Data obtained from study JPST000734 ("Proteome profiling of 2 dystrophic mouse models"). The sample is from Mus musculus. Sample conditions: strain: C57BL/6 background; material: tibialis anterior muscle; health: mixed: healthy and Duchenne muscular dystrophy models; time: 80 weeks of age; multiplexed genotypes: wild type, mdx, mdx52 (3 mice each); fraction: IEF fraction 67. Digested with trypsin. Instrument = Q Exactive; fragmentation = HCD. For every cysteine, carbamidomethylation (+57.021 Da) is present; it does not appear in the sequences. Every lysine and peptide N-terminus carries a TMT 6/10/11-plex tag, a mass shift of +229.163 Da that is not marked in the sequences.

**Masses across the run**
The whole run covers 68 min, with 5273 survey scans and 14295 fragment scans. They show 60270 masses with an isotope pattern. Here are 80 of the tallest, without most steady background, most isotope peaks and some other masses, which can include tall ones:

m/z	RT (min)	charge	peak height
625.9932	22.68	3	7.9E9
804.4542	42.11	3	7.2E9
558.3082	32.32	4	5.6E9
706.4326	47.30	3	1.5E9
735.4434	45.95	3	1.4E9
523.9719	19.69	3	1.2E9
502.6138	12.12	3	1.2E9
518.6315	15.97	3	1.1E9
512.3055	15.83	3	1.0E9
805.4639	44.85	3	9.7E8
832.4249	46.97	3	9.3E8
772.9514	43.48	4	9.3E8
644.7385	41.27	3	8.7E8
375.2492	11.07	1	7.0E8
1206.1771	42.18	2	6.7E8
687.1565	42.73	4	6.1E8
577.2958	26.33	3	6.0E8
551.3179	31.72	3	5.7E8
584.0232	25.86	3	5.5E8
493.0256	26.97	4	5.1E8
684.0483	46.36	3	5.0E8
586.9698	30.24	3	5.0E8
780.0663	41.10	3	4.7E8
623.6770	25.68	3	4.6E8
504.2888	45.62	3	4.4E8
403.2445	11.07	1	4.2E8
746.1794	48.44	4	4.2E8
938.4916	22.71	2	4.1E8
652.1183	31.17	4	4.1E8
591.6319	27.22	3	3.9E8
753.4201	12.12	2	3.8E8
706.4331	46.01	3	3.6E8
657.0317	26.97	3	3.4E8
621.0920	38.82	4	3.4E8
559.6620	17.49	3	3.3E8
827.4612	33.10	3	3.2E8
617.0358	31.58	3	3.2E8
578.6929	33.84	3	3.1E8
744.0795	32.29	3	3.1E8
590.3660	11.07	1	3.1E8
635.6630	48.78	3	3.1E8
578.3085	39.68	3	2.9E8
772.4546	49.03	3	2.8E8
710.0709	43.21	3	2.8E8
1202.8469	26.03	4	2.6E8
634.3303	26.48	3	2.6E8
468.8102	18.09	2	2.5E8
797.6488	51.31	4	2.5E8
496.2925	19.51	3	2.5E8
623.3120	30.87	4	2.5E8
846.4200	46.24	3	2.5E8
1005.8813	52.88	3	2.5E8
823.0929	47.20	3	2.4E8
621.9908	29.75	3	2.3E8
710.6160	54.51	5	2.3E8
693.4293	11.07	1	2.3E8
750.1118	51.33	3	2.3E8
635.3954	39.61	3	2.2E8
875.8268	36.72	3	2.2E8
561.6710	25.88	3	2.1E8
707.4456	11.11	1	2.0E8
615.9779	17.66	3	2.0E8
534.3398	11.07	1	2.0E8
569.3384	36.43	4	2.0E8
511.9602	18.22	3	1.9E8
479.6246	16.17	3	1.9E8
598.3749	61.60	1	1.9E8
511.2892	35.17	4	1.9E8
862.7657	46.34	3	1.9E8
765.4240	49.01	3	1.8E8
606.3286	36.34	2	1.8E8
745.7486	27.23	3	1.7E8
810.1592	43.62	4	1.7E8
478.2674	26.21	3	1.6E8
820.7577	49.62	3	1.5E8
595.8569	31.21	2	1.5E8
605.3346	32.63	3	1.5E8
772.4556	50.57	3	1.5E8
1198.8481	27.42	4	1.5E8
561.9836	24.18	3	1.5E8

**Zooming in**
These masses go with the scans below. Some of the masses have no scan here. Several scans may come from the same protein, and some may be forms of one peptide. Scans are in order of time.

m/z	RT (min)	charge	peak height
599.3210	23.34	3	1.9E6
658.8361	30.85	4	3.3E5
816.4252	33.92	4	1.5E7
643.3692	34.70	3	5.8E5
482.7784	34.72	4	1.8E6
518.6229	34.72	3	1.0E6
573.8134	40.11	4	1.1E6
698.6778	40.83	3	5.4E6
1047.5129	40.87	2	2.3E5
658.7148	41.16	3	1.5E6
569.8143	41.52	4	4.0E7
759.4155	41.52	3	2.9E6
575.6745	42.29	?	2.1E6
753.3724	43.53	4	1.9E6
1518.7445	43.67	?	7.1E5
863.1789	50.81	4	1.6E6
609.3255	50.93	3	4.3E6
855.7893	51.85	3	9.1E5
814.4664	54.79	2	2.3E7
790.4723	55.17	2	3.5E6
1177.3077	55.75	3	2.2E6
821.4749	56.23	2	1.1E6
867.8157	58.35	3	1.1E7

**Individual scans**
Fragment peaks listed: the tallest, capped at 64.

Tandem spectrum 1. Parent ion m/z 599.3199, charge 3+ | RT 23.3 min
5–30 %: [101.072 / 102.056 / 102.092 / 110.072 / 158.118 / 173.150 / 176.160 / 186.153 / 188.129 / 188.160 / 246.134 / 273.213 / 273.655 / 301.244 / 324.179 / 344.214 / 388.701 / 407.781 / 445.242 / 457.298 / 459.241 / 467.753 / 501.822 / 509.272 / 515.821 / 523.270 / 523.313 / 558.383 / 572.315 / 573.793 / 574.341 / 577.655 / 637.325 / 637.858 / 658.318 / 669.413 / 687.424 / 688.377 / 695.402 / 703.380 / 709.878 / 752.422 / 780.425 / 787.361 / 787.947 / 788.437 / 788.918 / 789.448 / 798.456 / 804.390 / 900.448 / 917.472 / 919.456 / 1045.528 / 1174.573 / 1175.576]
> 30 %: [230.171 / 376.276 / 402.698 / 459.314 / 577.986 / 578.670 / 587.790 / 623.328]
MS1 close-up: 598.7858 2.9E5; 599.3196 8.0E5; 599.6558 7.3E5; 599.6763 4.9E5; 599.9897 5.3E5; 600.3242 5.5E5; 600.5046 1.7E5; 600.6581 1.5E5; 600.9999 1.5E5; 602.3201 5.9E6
Peaks accounted for: 459.314 (y2-CH4SO) | 230.171 (tag ion) | 577.986 (p-CH4SO 3+) | 376.276 (y1) | 587.790 (b7 2+) | 402.698 (b4 2+) | 523.270 (b6 2+) | 558.383 (y3-CH4SO) | 787.361 (b4-NH3) | 687.424 (y4-CH4SO) | 900.448 (b5-NH3) | 273.655 (b2 2+) | 102.056 (imm(E)) | 658.318 (b3-NH3) | 101.072 (imm(Q)) | 917.472 (b5) | 1175.576 (b7 isotope) | 637.325 (b8 2+) | 523.313 (y2) | 1045.528 (b6) | 459.241 (b5 2+) | 804.390 (b4) | 1174.573 (b7)
Possible peptides:
1. CREEIQEVM[Oxidation]K (high, 99%)

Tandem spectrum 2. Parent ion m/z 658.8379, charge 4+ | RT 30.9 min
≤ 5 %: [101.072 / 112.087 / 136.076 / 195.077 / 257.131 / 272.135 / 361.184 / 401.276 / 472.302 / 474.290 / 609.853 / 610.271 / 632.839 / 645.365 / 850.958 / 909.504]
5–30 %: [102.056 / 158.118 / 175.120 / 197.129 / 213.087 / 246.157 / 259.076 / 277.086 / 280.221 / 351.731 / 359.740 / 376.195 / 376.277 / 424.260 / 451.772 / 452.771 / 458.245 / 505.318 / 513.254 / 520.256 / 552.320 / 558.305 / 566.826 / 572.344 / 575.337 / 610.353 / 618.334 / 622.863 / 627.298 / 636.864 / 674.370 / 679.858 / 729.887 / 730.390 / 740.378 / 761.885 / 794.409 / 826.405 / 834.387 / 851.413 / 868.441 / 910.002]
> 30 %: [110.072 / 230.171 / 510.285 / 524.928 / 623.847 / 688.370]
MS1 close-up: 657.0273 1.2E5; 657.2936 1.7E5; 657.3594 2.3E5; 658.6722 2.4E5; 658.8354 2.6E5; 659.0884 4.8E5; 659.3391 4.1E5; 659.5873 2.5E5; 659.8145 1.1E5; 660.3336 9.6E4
Peaks accounted for: 510.285 (b5 2+) | 230.171 (tag ion) | 110.072 (imm(H)) | 623.847 (b7 2+) | 688.370 (b8 2+) | 175.120 (y1) | 566.826 (b6 2+) | 102.056 (imm(E)) | 627.298 (y5) | 868.441 (y7) | 740.378 (y6) | 424.260 (b3 2+) | 376.195 (y3) | 513.254 (y4) | 452.771 (b4 2+) | 826.405 (b10 2+) | 851.413 (y7-NH3) | 277.086 (int EM[Oxidation]) | 679.858 (b8-NH3 2+) | 761.885 (b9 2+) | 259.076 (int EM[Oxidation]-H2O) | 359.740 (b2 2+) | 101.072 (imm(Q)) | 610.271 (y5-NH3) | 112.087 (imm(R-NH3)) | 257.131 (y4 2+) | 272.135 (y2-NH3)
Possible peptides:
1. KMEGDLNEM[Oxidation]EIQLNHSNR (high, 99%)

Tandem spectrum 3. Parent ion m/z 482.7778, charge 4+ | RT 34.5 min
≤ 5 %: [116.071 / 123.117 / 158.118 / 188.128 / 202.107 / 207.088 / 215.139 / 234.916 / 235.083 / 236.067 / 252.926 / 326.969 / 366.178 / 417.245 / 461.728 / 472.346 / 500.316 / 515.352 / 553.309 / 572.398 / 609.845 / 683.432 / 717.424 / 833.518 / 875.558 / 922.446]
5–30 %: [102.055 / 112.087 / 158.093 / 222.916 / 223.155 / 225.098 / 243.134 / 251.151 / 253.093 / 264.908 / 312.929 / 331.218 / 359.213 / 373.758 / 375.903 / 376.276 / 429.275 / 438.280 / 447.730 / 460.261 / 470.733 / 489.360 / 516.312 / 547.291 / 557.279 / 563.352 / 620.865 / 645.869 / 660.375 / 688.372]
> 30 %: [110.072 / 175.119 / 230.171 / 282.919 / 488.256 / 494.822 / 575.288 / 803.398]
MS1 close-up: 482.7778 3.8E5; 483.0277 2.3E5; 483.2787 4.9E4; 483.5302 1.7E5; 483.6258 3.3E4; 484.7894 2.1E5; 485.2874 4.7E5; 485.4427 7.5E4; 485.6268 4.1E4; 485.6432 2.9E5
Peaks accounted for: 110.072 (imm(H)) | 494.822 (y6 2+) | 230.171 (tag ion) | 175.119 (y1) | 803.398 (b5) | 575.288 (b3) | 488.256 (b2) | 438.280 (y5 2+) | 563.352 (y7 2+) | 253.093 (int DH) | 470.733 (b6 2+) | 373.758 (y4 2+) | 359.213 (b1) | 375.903 (y7 3+) | 557.279 (b3-H2O) | 620.865 (y8 2+) | 547.291 (a3) | 223.155 (int HL-CO) | 429.275 (y5-H2O 2+) | 251.151 (int HL) | 460.261 (a2) | 660.375 (a4) | 688.372 (b4) | 102.055 (imm(E)) | 331.218 (a1) | 112.087 (imm(R-NH3)) | 243.134 (int LE) | 225.098 (int DH-CO) | 158.093 (y1-NH3) | 922.446 (b6-H2O) | 875.558 (y5) | 215.139 (int TL) | 572.398 (int TLK) | 366.178 (int LDH) | 515.352 (y2-NH3) | 461.728 (b6-H2O 2+)
Possible peptides:
1. EESLDHLETLKR (high, 99%)

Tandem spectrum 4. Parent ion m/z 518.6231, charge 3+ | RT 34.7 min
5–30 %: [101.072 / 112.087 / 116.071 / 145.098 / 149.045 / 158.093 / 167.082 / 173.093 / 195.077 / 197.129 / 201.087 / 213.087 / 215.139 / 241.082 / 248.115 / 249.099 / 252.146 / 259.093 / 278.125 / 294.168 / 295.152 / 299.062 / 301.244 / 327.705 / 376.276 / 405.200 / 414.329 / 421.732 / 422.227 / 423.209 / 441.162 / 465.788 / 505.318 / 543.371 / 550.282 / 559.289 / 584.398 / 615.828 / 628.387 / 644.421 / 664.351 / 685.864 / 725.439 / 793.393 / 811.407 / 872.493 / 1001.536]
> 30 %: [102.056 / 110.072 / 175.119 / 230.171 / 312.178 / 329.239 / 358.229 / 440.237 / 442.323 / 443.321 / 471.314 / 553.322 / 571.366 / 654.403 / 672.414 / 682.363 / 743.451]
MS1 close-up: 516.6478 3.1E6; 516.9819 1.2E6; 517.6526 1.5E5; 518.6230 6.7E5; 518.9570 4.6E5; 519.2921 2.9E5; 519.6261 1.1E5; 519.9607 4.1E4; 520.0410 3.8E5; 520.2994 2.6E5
Peaks accounted for: 571.366 (b3) | 442.323 (b2) | 175.119 (y1) | 329.239 (b1) | 102.056 (imm(E)) | 230.171 (tag ion) | 672.414 (b4) | 654.403 (b4-H2O) | 110.072 (imm(H)) | 440.237 (y3) | 553.322 (y4) | 312.178 (y2) | 682.363 (y5) | 743.451 (b5) | 301.244 (a1) | 811.407 (y6) | 872.493 (b6) | 644.421 (a4) | 543.371 (a3) | 158.093 (y1-NH3) | 173.093 (int TA) | 793.393 (y6-H2O) | 295.152 (y2-NH3) | 725.439 (b5-H2O) | 423.209 (y3-NH3) | 201.087 (int AE) | 241.082 (int EE-H2O) | 1001.536 (b7) | 145.098 (int TA-CO) | 101.072 (imm(Q)) | 294.168 (y2-H2O) | 422.227 (y3-H2O) | 664.351 (y5-H2O) | 414.329 (a2) | 112.087 (imm(R-NH3)) | 259.093 (int EE)
Possible peptides:
1. VLETAEEIQHR (high, 99%)

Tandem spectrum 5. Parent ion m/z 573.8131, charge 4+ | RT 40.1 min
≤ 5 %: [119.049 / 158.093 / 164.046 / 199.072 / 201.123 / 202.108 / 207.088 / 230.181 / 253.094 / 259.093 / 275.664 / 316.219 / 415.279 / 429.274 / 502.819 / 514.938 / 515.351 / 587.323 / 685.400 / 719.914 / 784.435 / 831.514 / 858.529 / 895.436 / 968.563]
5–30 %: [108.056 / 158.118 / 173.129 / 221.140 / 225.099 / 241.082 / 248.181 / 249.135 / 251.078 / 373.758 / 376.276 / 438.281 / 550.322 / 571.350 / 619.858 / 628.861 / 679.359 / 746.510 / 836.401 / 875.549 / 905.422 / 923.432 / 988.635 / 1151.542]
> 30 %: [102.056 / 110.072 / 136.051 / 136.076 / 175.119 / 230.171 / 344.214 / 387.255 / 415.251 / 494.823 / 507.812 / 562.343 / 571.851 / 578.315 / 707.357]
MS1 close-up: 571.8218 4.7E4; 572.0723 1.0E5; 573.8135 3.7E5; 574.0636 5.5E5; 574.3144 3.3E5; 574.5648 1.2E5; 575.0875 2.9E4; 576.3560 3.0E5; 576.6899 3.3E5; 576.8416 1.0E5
Relative to scan 3, this peptide measures about 364.14 Da heavier. Shared peaks include that scan's y1, y4 2+, y5, y5 2+ and y6 2+.
Peaks accounted for: 415.251 (b2) | 136.076 (imm(Y)) | 578.315 (b3) | 230.171 (tag ion) | 494.823 (y6 2+) | 344.214 (b1) | 707.357 (b4) | 110.072 (imm(H)) | 175.119 (y1) | 102.056 (imm(E)) | 562.343 (y7-H2O 2+) | 387.255 (a2) | 571.851 (y7 2+ isotope) | 373.758 (y4 2+) | 571.350 (y7 2+) | 836.401 (b5) | 173.129 (int SL-CO) | 438.281 (y5 2+) | 550.322 (a3) | 923.432 (b6) | 679.359 (a4) | 988.635 (y6) | 241.082 (int EE-H2O) | 875.549 (y5) | 628.861 (y8 2+) | 905.422 (b6-H2O) | 619.858 (y8-H2O 2+) | 746.510 (y4) | 1151.542 (b8) | 201.123 (int SL) | 515.351 (y2-NH3) | 259.093 (int EE) | 685.400 (y9 2+) | 158.093 (y1-NH3) | 895.436 (a6) | 429.274 (y5-H2O 2+) | 719.914 (y10-H2O 2+) | 858.529 (y5-NH3) | 784.435 (y11-H2O 2+) | 316.219 (a1)
Possible peptides:
1. NAYEESLDH[Oxidation]LETLKR (fairly high, 90%)

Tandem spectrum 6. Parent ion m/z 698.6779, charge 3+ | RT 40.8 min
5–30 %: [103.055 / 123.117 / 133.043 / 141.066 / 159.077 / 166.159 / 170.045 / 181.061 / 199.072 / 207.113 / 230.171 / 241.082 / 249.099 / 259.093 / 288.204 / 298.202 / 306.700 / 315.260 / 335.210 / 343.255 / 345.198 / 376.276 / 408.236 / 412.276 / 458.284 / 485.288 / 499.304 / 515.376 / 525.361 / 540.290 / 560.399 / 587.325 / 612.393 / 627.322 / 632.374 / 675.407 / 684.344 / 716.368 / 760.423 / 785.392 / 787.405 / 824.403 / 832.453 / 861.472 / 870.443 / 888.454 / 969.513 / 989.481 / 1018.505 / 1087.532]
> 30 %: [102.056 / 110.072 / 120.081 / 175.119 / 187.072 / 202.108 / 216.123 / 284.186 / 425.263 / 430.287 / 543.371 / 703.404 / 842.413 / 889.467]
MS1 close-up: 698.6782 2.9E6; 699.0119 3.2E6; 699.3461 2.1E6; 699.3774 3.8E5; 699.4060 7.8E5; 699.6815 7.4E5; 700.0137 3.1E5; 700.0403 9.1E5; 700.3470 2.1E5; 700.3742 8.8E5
Peaks accounted for: 120.081 (imm(F)) | 425.263 (y3) | 703.404 (b4) | 430.287 (b2) | 543.371 (b3) | 175.119 (y1) | 842.413 (y8) | 102.056 (imm(E)) | 110.072 (imm(H)) | 187.072 (int GE) | 889.467 (b6) | 230.171 (tag ion) | 760.423 (b5) | 684.344 (y6) | 343.255 (b1) | 159.077 (int GT) | 675.407 (a4) | 412.276 (b2-H2O) | 288.204 (y2) | 785.392 (y7) | 515.376 (a3) | 1018.505 (b7) | 133.043 (imm(C(cam))) | 861.472 (a6) | 525.361 (b3-H2O) | 1087.532 (b8-H2O) | 241.082 (int EE-H2O) | 315.260 (a1) | 627.322 (y5) | 824.403 (y8-H2O) | 141.066 (int GT-H2O) | 989.481 (y9) | 540.290 (y4) | 259.093 (int EE) | 408.236 (y3-NH3)
Possible peptides:
1. LSLCGEESFGTGSDHIR (high, 99%)

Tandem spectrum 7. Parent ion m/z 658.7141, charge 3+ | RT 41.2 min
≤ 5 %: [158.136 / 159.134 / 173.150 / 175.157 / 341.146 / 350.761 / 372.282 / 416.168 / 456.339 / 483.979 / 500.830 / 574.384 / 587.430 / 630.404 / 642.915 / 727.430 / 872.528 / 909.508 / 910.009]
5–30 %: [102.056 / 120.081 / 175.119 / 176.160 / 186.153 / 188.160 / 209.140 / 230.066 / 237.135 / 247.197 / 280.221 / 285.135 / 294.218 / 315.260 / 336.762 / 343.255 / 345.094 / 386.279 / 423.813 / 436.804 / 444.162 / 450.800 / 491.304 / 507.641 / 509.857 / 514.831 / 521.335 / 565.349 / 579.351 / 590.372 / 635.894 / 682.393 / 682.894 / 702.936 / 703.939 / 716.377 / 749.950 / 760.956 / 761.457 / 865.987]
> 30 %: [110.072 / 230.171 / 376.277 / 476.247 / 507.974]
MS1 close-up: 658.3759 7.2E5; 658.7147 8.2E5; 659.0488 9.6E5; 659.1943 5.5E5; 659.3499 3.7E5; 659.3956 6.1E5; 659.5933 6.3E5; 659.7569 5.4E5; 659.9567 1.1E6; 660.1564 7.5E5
Peaks accounted for: 230.171 (tag ion) | 476.247 (y4) | 579.351 (b6 2+) | 175.119 (y1) | 514.831 (b5 2+) | 450.800 (b4 2+) | 294.218 (b1 2+) | 102.056 (imm(E)) | 635.894 (b7 2+) | 749.950 (b9 2+) | 386.279 (b3 2+) | 350.761 (b2 2+) | 587.430 (b1)
Possible peptides:
1. KIAEQELLDASE[Methyl]R (fairly high, 85%)

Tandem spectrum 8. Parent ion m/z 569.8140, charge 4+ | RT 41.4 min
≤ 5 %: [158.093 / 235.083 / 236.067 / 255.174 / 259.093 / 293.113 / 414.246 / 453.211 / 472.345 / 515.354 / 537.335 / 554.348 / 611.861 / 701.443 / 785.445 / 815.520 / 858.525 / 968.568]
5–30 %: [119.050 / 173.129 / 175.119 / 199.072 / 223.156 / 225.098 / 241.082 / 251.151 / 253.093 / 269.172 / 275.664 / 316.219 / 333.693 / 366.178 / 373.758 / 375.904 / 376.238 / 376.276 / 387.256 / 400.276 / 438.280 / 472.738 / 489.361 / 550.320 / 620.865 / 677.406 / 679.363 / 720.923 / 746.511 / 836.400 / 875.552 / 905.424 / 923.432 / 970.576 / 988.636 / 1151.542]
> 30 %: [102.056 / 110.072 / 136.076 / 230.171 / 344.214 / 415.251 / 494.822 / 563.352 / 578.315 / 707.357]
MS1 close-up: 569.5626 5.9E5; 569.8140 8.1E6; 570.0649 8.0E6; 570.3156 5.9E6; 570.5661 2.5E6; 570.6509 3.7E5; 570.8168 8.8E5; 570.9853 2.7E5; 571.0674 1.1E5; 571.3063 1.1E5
Compared with scan 5, the neutral mass is about 16.00 Da lighter. The peaks in common include that scan's b8, y1, y4, y4 2+, y5, y5 2+, y6 and y6 2+. Moved by the same mass, divided by the ion's charge: that scan's y7 2+ to 563.352, y8 2+ to 620.865, y9 2+ to 677.406.
Peaks accounted for: 415.251 (b2) | 136.076 (imm(Y)) | 563.352 (y7 2+) | 578.315 (b3) | 110.072 (imm(H)) | 344.214 (b1) | 707.357 (b4) | 102.056 (imm(E)) | 494.822 (y6 2+) | 230.171 (tag ion) | 387.256 (a2) | 620.865 (y8 2+) | 175.119 (y1) | 836.400 (b5) | 253.093 (int DH) | 438.280 (y5 2+) | 373.758 (y4 2+) | 550.320 (a3) | 251.151 (int HL) | 720.923 (y10 2+) | 376.238 (y7 3+ isotope) | 375.904 (y7 3+) | 923.432 (b6) | 223.156 (int HL-CO) | 366.178 (int LDH) | 679.363 (a4) | 875.552 (y5) | 241.082 (int EE-H2O) | 905.424 (b6-H2O) | 677.406 (y9 2+) | 1151.542 (b8) | 316.219 (a1) | 988.636 (y6) | 225.098 (int DH-CO) | 746.511 (y4) | 259.093 (int EE) | 858.525 (y5-NH3) | 515.354 (y2-NH3) | 701.443 (int ETLK) | 453.211 (int SLDH) | 158.093 (y1-NH3) | 414.246 (y8 3+) | 611.861 (y8-H2O 2+) | 554.348 (y7-H2O 2+) | 785.445 (y11 2+) | 293.113 (int YE)
Possible peptides:
1. NAYEESLDHLETLKR (high, 99%)

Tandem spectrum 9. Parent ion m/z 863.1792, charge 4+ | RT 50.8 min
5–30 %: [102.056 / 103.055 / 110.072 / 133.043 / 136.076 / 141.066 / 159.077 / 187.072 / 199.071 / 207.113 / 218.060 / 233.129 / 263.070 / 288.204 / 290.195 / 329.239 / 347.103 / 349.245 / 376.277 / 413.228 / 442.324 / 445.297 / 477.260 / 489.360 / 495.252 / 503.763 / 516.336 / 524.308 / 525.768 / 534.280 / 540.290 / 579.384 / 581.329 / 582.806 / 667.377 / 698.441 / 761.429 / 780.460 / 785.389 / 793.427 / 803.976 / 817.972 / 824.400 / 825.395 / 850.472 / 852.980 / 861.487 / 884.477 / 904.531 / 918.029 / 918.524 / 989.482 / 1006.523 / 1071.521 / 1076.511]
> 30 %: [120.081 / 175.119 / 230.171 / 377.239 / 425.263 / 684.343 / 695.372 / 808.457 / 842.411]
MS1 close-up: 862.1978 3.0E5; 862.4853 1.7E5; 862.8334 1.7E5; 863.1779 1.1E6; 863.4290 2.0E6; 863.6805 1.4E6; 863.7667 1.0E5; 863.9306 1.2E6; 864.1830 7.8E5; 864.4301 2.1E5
Relative to scan 6, the neutral mass is about 1355.68 Da heavier. Recurring here: scan 6's y1, y2, y3, y4, y6, y7, y8 and y9.
Peaks accounted for: 230.171 (tag ion) | 695.372 (b4) | 425.263 (y3) | 842.411 (y8) | 120.081 (imm(F)) | 808.457 (b5) | 175.119 (y1) | 684.343 (y6) | 377.239 (b1) | 110.072 (imm(H)) | 524.308 (b2) | 347.103 (int CGE) | 218.060 (int CG) | 989.482 (y9) | 288.204 (y2) | 1076.511 (y10) | 581.329 (b3) | 1006.523 (b7-CH4SO) | 785.389 (y7) | 263.070 (int M[Oxidation]D) | 349.245 (a1) | 793.427 (b10 2+) | 133.043 (imm(C(cam))) | 540.290 (y4) | 187.072 (int DA) | 780.460 (a5) | 667.377 (a4) | 102.056 (imm(E)) | 884.477 (b12-H2O 2+) | 141.066 (int AS-H2O) | 159.077 (int AS) | 824.400 (y8-H2O) | 445.297 (int SK) | 516.336 (int ASK)
Possible peptides:
1. FFGNLM[Oxidation]DASKLSLCGEESFGTGSDHIR (high, 99%)

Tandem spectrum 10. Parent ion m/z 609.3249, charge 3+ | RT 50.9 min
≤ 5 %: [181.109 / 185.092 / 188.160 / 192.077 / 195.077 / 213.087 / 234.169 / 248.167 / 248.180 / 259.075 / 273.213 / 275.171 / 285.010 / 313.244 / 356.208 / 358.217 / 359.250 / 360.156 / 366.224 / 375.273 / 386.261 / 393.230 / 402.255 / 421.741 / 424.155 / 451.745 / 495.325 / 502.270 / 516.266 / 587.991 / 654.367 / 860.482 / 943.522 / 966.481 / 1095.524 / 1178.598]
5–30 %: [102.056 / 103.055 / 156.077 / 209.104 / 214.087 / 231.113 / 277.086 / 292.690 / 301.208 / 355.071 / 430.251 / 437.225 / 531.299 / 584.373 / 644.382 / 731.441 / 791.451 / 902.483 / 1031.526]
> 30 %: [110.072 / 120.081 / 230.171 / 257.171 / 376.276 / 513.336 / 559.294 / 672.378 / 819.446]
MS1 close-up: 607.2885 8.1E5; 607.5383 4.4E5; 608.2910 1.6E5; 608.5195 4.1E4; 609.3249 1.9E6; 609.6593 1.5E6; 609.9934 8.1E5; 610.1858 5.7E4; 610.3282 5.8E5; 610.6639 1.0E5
Peaks accounted for: 120.081 (imm(F)) | 376.276 (y1) | 672.378 (b4) | 559.294 (b3) | 230.171 (tag ion) | 257.171 (y2 2+) | 513.336 (y2) | 819.446 (b5) | 110.072 (imm(H)) | 584.373 (y3) | 430.251 (b2) | 902.483 (b6-CH4SO) | 1031.526 (b7-CH4SO) | 531.299 (a3) | 731.441 (y4) | 791.451 (a5) | 301.208 (b1) | 292.690 (y3 2+) | 644.382 (a4) | 102.056 (imm(E)) | 277.086 (int M[Oxidation]E) | 209.104 (int AH) | 259.075 (int M[Oxidation]E-H2O) | 273.213 (a1) | 860.482 (y5) | 1095.524 (b7) | 402.255 (a2) | 181.109 (int AH-CO) | 421.741 (y5-H2O 2+) | 495.325 (y2-H2O) | 366.224 (y4 2+) | 587.991 (p-CH4SO 3+) | 1178.598 (b8-CH4SO) | 424.155 (int FM[Oxidation]E) | 943.522 (y6-CH4SO) | 654.367 (b4-H2O) | 966.481 (b6) | 359.250 (y1-NH3)
Possible peptides:
1. AEELFM[Oxidation]EFAHK (high, 99%)

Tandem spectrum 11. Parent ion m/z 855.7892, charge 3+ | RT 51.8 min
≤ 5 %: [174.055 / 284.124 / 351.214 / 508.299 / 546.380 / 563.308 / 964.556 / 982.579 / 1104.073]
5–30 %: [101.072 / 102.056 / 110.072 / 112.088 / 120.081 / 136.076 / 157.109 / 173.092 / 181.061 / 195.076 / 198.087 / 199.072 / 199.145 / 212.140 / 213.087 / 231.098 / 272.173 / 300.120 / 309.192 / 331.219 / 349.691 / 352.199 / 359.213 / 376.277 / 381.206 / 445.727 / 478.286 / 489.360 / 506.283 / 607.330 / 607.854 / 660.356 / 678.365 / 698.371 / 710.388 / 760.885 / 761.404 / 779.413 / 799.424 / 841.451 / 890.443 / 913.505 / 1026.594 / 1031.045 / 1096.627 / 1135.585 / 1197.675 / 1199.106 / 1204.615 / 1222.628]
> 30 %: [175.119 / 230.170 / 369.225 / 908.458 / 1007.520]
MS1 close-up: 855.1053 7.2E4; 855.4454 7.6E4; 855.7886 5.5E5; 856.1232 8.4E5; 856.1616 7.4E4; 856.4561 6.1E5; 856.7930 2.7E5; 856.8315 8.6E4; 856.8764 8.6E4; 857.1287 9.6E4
Peaks accounted for: 230.170 (tag ion) | 369.225 (y3) | 908.458 (b6) | 175.119 (y1) | 1007.520 (b7) | 359.213 (b1) | 799.424 (y6-NH3) | 331.219 (a1) | 678.365 (b4) | 607.330 (b3) | 120.081 (imm(F)) | 890.443 (b6-H2O) | 1204.615 (b9-H2O) | 102.056 (imm(E)) | 506.283 (b2) | 607.854 (y10 2+) | 779.413 (b5) | 349.691 (y5-NH3 2+) | 478.286 (a2) | 173.092 (int TA) | 698.371 (y5-NH3) | 1197.675 (y10-NH3) | 1135.585 (b8) | 231.098 (int TE) | 101.072 (imm(Q)) | 761.404 (b5-H2O) | 352.199 (y3-NH3) | 213.087 (int TE-H2O) | 112.088 (imm(R-NH3)) | 1096.627 (y9-NH3) | 1222.628 (b9) | 660.356 (b4-H2O) | 272.173 (y2) | 157.109 (y1-H2O) | 351.214 (y3-H2O) | 508.299 (y4-NH3) | 1104.073 (y19 2+)
Possible peptides:
1. EFTATEVQSETALLTW[Trp->Kynurenin]RPPR (fairly high, 90%)

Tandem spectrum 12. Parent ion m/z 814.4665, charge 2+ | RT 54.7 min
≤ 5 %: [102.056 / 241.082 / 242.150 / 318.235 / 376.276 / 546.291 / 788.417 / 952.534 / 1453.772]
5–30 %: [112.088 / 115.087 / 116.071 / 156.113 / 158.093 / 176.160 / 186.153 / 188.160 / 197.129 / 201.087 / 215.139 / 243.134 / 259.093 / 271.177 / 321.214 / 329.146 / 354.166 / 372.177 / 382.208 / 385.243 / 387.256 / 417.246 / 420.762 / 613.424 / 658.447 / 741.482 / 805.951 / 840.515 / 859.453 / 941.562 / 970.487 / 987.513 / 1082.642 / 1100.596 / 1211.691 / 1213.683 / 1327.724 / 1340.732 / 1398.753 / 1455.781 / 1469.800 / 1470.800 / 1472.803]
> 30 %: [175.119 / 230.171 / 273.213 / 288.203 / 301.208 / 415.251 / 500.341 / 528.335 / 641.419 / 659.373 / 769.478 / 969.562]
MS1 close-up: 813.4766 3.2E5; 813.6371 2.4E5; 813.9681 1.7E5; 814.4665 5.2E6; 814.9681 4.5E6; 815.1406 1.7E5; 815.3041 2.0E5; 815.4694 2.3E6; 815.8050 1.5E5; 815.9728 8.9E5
Peaks accounted for: 230.171 (tag ion) | 288.203 (y2) | 415.251 (b2) | 175.119 (y1) | 528.335 (b3) | 641.419 (b4) | 500.341 (a3) | 769.478 (b5) | 969.562 (b7) | 301.208 (b1) | 273.213 (a1) | 659.373 (y5) | 158.093 (y1-NH3) | 840.515 (b6) | 417.246 (y3) | 1100.596 (y9) | 387.256 (a2) | 271.177 (y2-NH3) | 859.453 (y7) | 987.513 (y8) | 215.139 (int EI-CO) | 1327.724 (y11) | 243.134 (int EI) | 259.093 (int EE) | 201.087 (int AE) | 1213.683 (y10) | 805.951 (p-NH3 2+) | 613.424 (a4) | 1211.691 (b9) | 112.088 (imm(R-NH3)) | 372.177 (int EIE) | 970.487 (y8-NH3) | 1340.732 (b10) | 741.482 (a5) | 329.146 (int QAE) | 354.166 (int EIE-H2O) | 1082.642 (b8) | 941.562 (a7) | 102.056 (imm(E)) | 788.417 (y6) | 241.082 (int EE-H2O) | 546.291 (y4) | 952.534 (b7-NH3) | 242.150 (int LQ)
Possible peptides:
1. ANLLQAEIEELR (high, 99%)

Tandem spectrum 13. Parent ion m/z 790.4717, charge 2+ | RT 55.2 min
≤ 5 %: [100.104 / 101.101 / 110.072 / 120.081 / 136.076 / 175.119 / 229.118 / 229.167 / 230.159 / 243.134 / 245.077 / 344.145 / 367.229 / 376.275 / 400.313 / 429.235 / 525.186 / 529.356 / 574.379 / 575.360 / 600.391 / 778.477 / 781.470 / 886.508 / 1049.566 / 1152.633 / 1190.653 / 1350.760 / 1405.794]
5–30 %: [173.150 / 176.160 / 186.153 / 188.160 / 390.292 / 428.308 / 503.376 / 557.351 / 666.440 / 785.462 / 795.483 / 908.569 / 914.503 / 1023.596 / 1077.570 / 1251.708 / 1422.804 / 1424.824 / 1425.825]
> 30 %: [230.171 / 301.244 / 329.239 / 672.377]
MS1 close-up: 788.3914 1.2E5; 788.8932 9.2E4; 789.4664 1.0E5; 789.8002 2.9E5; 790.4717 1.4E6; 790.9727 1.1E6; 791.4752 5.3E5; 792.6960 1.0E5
Peaks accounted for: nothing assigned
Possible peptides: no confident match

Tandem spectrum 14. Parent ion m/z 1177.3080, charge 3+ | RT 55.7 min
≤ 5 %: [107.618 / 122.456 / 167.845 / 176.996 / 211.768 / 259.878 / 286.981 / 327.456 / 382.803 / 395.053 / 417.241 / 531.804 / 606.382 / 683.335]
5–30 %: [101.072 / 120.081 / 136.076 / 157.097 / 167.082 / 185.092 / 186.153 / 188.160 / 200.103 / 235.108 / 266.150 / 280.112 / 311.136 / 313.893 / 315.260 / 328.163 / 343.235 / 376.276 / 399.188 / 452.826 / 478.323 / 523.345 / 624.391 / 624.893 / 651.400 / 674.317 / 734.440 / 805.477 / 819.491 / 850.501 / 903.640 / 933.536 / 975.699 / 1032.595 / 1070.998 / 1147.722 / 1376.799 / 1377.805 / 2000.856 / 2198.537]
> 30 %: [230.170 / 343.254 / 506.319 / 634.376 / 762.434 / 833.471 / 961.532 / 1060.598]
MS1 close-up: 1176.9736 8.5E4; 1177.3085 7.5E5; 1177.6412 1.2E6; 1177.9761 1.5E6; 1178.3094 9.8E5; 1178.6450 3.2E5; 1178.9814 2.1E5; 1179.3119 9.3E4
Peaks accounted for: 230.170 (tag ion) | 961.532 (b6) | 343.254 (b1) | 1060.598 (b7) | 506.319 (b2) | 634.376 (b3) | 833.471 (b5) | 762.434 (b4) | 315.260 (a1) | 399.188 (int PSVD) | 120.081 (imm(F)) | 376.276 (y1) | 903.640 (y4) | 674.317 (int PSVDFQ) | 185.092 (int PS) | 624.893 (y7 2+ isotope) | 136.076 (imm(Y)) | 933.536 (a6) | 328.163 (int QQA) | 157.097 (int PS-CO) | 101.072 (imm(Q)) | 734.440 (a4) | 478.323 (a2) | 624.391 (y7 2+) | 167.082 (int PS-H2O) | 805.477 (a5) | 200.103 (int QA) | 606.382 (a3)
Possible peptides:
1. LYQQAQVPSVDFQCFLETNEGLKK (fairly high, 90%)

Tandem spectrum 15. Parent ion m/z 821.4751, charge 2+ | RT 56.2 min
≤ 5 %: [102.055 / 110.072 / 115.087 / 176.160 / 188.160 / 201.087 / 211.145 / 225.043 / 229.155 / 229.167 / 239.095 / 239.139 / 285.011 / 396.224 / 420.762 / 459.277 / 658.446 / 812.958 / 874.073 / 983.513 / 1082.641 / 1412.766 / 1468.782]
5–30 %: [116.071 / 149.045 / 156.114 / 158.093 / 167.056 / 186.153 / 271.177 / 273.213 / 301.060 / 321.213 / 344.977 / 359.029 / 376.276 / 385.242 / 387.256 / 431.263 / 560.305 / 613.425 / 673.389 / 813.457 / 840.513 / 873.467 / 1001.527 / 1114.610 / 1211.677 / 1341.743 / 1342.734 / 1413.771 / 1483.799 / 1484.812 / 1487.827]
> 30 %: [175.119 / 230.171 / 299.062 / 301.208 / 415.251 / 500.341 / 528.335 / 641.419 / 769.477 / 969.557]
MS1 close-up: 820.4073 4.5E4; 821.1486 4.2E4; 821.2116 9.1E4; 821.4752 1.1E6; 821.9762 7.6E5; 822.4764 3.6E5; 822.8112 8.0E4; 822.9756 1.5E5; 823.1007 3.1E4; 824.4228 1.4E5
Compared with scan 12, this peptide measures about 14.02 Da heavier. Recurring here: scan 12's b3, b4, b5, b6, b7, b8, b9 and y1. Shifted by that mass: that scan's y3 to 431.263, y4 to 560.305, y5 to 673.389, y7 to 873.467, y8 to 1001.527.
Peaks accounted for: 230.171 (tag ion) | 415.251 (b2) | 175.119 (y1) | 528.335 (b3) | 500.341 (a3) | 641.419 (b4) | 301.208 (b1) | 969.557 (b7) | 769.477 (b5) | 431.263 (y3) | 673.389 (y5) | 273.213 (a1) | 158.093 (y1-NH3) | 873.467 (y7) | 1001.527 (y8) | 840.513 (b6) | 387.256 (a2) | 1114.610 (y9) | 613.425 (a4) | 1211.677 (b9) | 271.177 (y2-NH3) | 560.305 (y4) | 1341.743 (y11) | 983.513 (y8-H2O) | 102.055 (imm(E)) | 812.958 (p-NH3 2+) | 1082.641 (b8) | 201.087 (int AE)
Possible peptides:
1. ANLLQAEIEE[Methyl]LR (fairly high, 90%)

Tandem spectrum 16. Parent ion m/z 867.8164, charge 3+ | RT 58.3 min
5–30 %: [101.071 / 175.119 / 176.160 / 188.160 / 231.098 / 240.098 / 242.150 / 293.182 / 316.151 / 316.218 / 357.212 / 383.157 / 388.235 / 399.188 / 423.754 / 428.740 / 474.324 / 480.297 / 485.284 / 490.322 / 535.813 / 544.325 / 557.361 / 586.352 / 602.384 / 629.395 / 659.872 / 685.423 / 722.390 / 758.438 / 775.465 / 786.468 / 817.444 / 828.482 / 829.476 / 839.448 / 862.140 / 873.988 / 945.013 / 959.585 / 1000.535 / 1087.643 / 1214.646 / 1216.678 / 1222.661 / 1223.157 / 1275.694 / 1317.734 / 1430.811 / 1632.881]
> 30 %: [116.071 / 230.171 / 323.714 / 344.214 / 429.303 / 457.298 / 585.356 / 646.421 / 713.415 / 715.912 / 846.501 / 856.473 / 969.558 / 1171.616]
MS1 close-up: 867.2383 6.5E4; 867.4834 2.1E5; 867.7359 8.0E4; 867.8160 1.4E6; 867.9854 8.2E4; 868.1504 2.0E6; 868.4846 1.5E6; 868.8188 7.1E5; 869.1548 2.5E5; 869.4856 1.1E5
Peaks accounted for: 344.214 (b1) | 230.171 (tag ion) | 713.415 (b4) | 856.473 (b5) | 585.356 (b3) | 457.298 (b2) | 323.714 (y4 2+) | 646.421 (y4) | 846.501 (y6) | 715.912 (y11 2+) | 969.558 (b6) | 1171.616 (b8) | 429.303 (a2) | 316.218 (a1) | 175.119 (y1) | 959.585 (y7) | 629.395 (y4-NH3) | 544.325 (y8 2+) | 829.476 (y6-NH3) | 862.140 (p-NH3 3+) | 535.813 (y8-NH3 2+) | 775.465 (y5) | 557.361 (a3) | 1317.734 (y10) | 828.482 (y6-H2O) | 685.423 (a4) | 101.071 (imm(Q)) | 1087.643 (y8) | 423.754 (y6 2+) | 316.151 (int ISD) | 1216.678 (y9) | 388.235 (y5 2+) | 1000.535 (y16-NH3 2+) | 758.438 (y5-NH3) | 480.297 (y7 2+) | 945.013 (y15 2+) | 1632.881 (y13) | 1430.811 (y11) | 242.150 (int LQ) | 839.448 (b5-NH3) | 231.098 (int TE)
Possible peptides:
1. NLQQE[Methyl]ISDLTEQIAEGGKR (fairly high, 90%)

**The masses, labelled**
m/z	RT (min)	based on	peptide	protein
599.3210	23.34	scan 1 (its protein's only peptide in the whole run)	CREEIQEVM[Oxidation]K	Cyp4f39 (rests on one peptide)
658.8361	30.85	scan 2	KMEGDLNEM[Oxidation]EIQLNHSNR	Myh1 (or a close relative)
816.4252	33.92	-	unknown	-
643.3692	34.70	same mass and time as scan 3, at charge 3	EESLDHLETLKR	Myh1
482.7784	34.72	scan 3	EESLDHLETLKR	Myh1
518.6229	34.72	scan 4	VLETAEEIQHR	Spta1
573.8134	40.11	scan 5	NAYEESLDH[Oxidation]LETLKR	Myh1
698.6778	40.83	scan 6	LSLCGEESFGTGSDHIR	Pgm1
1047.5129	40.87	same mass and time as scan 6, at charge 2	LSLCGEESFGTGSDHIR	Pgm1
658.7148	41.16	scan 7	KIAEQELLDASE[Methyl]R	Myh1 (or a close relative)
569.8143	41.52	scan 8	NAYEESLDHLETLKR	Myh1
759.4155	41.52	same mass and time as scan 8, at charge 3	NAYEESLDHLETLKR	Myh1
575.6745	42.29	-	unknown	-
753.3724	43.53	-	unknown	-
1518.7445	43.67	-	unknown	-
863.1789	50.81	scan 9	FFGNLM[Oxidation]DASKLSLCGEESFGTGSDHIR	Pgm1
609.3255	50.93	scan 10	AEELFM[Oxidation]EFAHK	Spta1
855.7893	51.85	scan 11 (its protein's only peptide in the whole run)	EFTATEVQSETALLTW[Trp->Kynurenin]RPPR	Tnc (rests on one peptide)
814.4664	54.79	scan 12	ANLLQAEIEELR	Myh1 (or a close relative)
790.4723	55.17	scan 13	unknown	-
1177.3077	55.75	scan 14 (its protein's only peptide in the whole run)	LYQQAQVPSVDFQCFLETNEGLKK	Tmlhe (rests on one peptide)
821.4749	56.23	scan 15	ANLLQAEIEE[Methyl]LR	Myh1 (or a close relative)
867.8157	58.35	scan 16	NLQQE[Methyl]ISDLTEQIAEGGKR	Myh1 (or a close relative)

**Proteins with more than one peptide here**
- Scans 2, 3, 5, 7, 8, 12, 15 and 16: 6 peptides of Myosin-1 (Myh1, Q5SX40). These scans cover residues 1493-1507, 1511-1529, 1624-1641, 1685-1696 and 1707-1719 of its 1942 residues. 4 of the peptides could also come from a close relative.
- Scans 4 and 10: 2 peptides of Spectrin alpha chain, erythrocytic 1 (Spta1, P08032). These scans cover residues 16-26 and 2037-2047 of its 2415 residues.
- Scans 6 and 9: 2 peptides of Phosphoglucomutase-1 (Pgm1, Q9D0F9). These scans cover residues 361-387 of its 562 residues.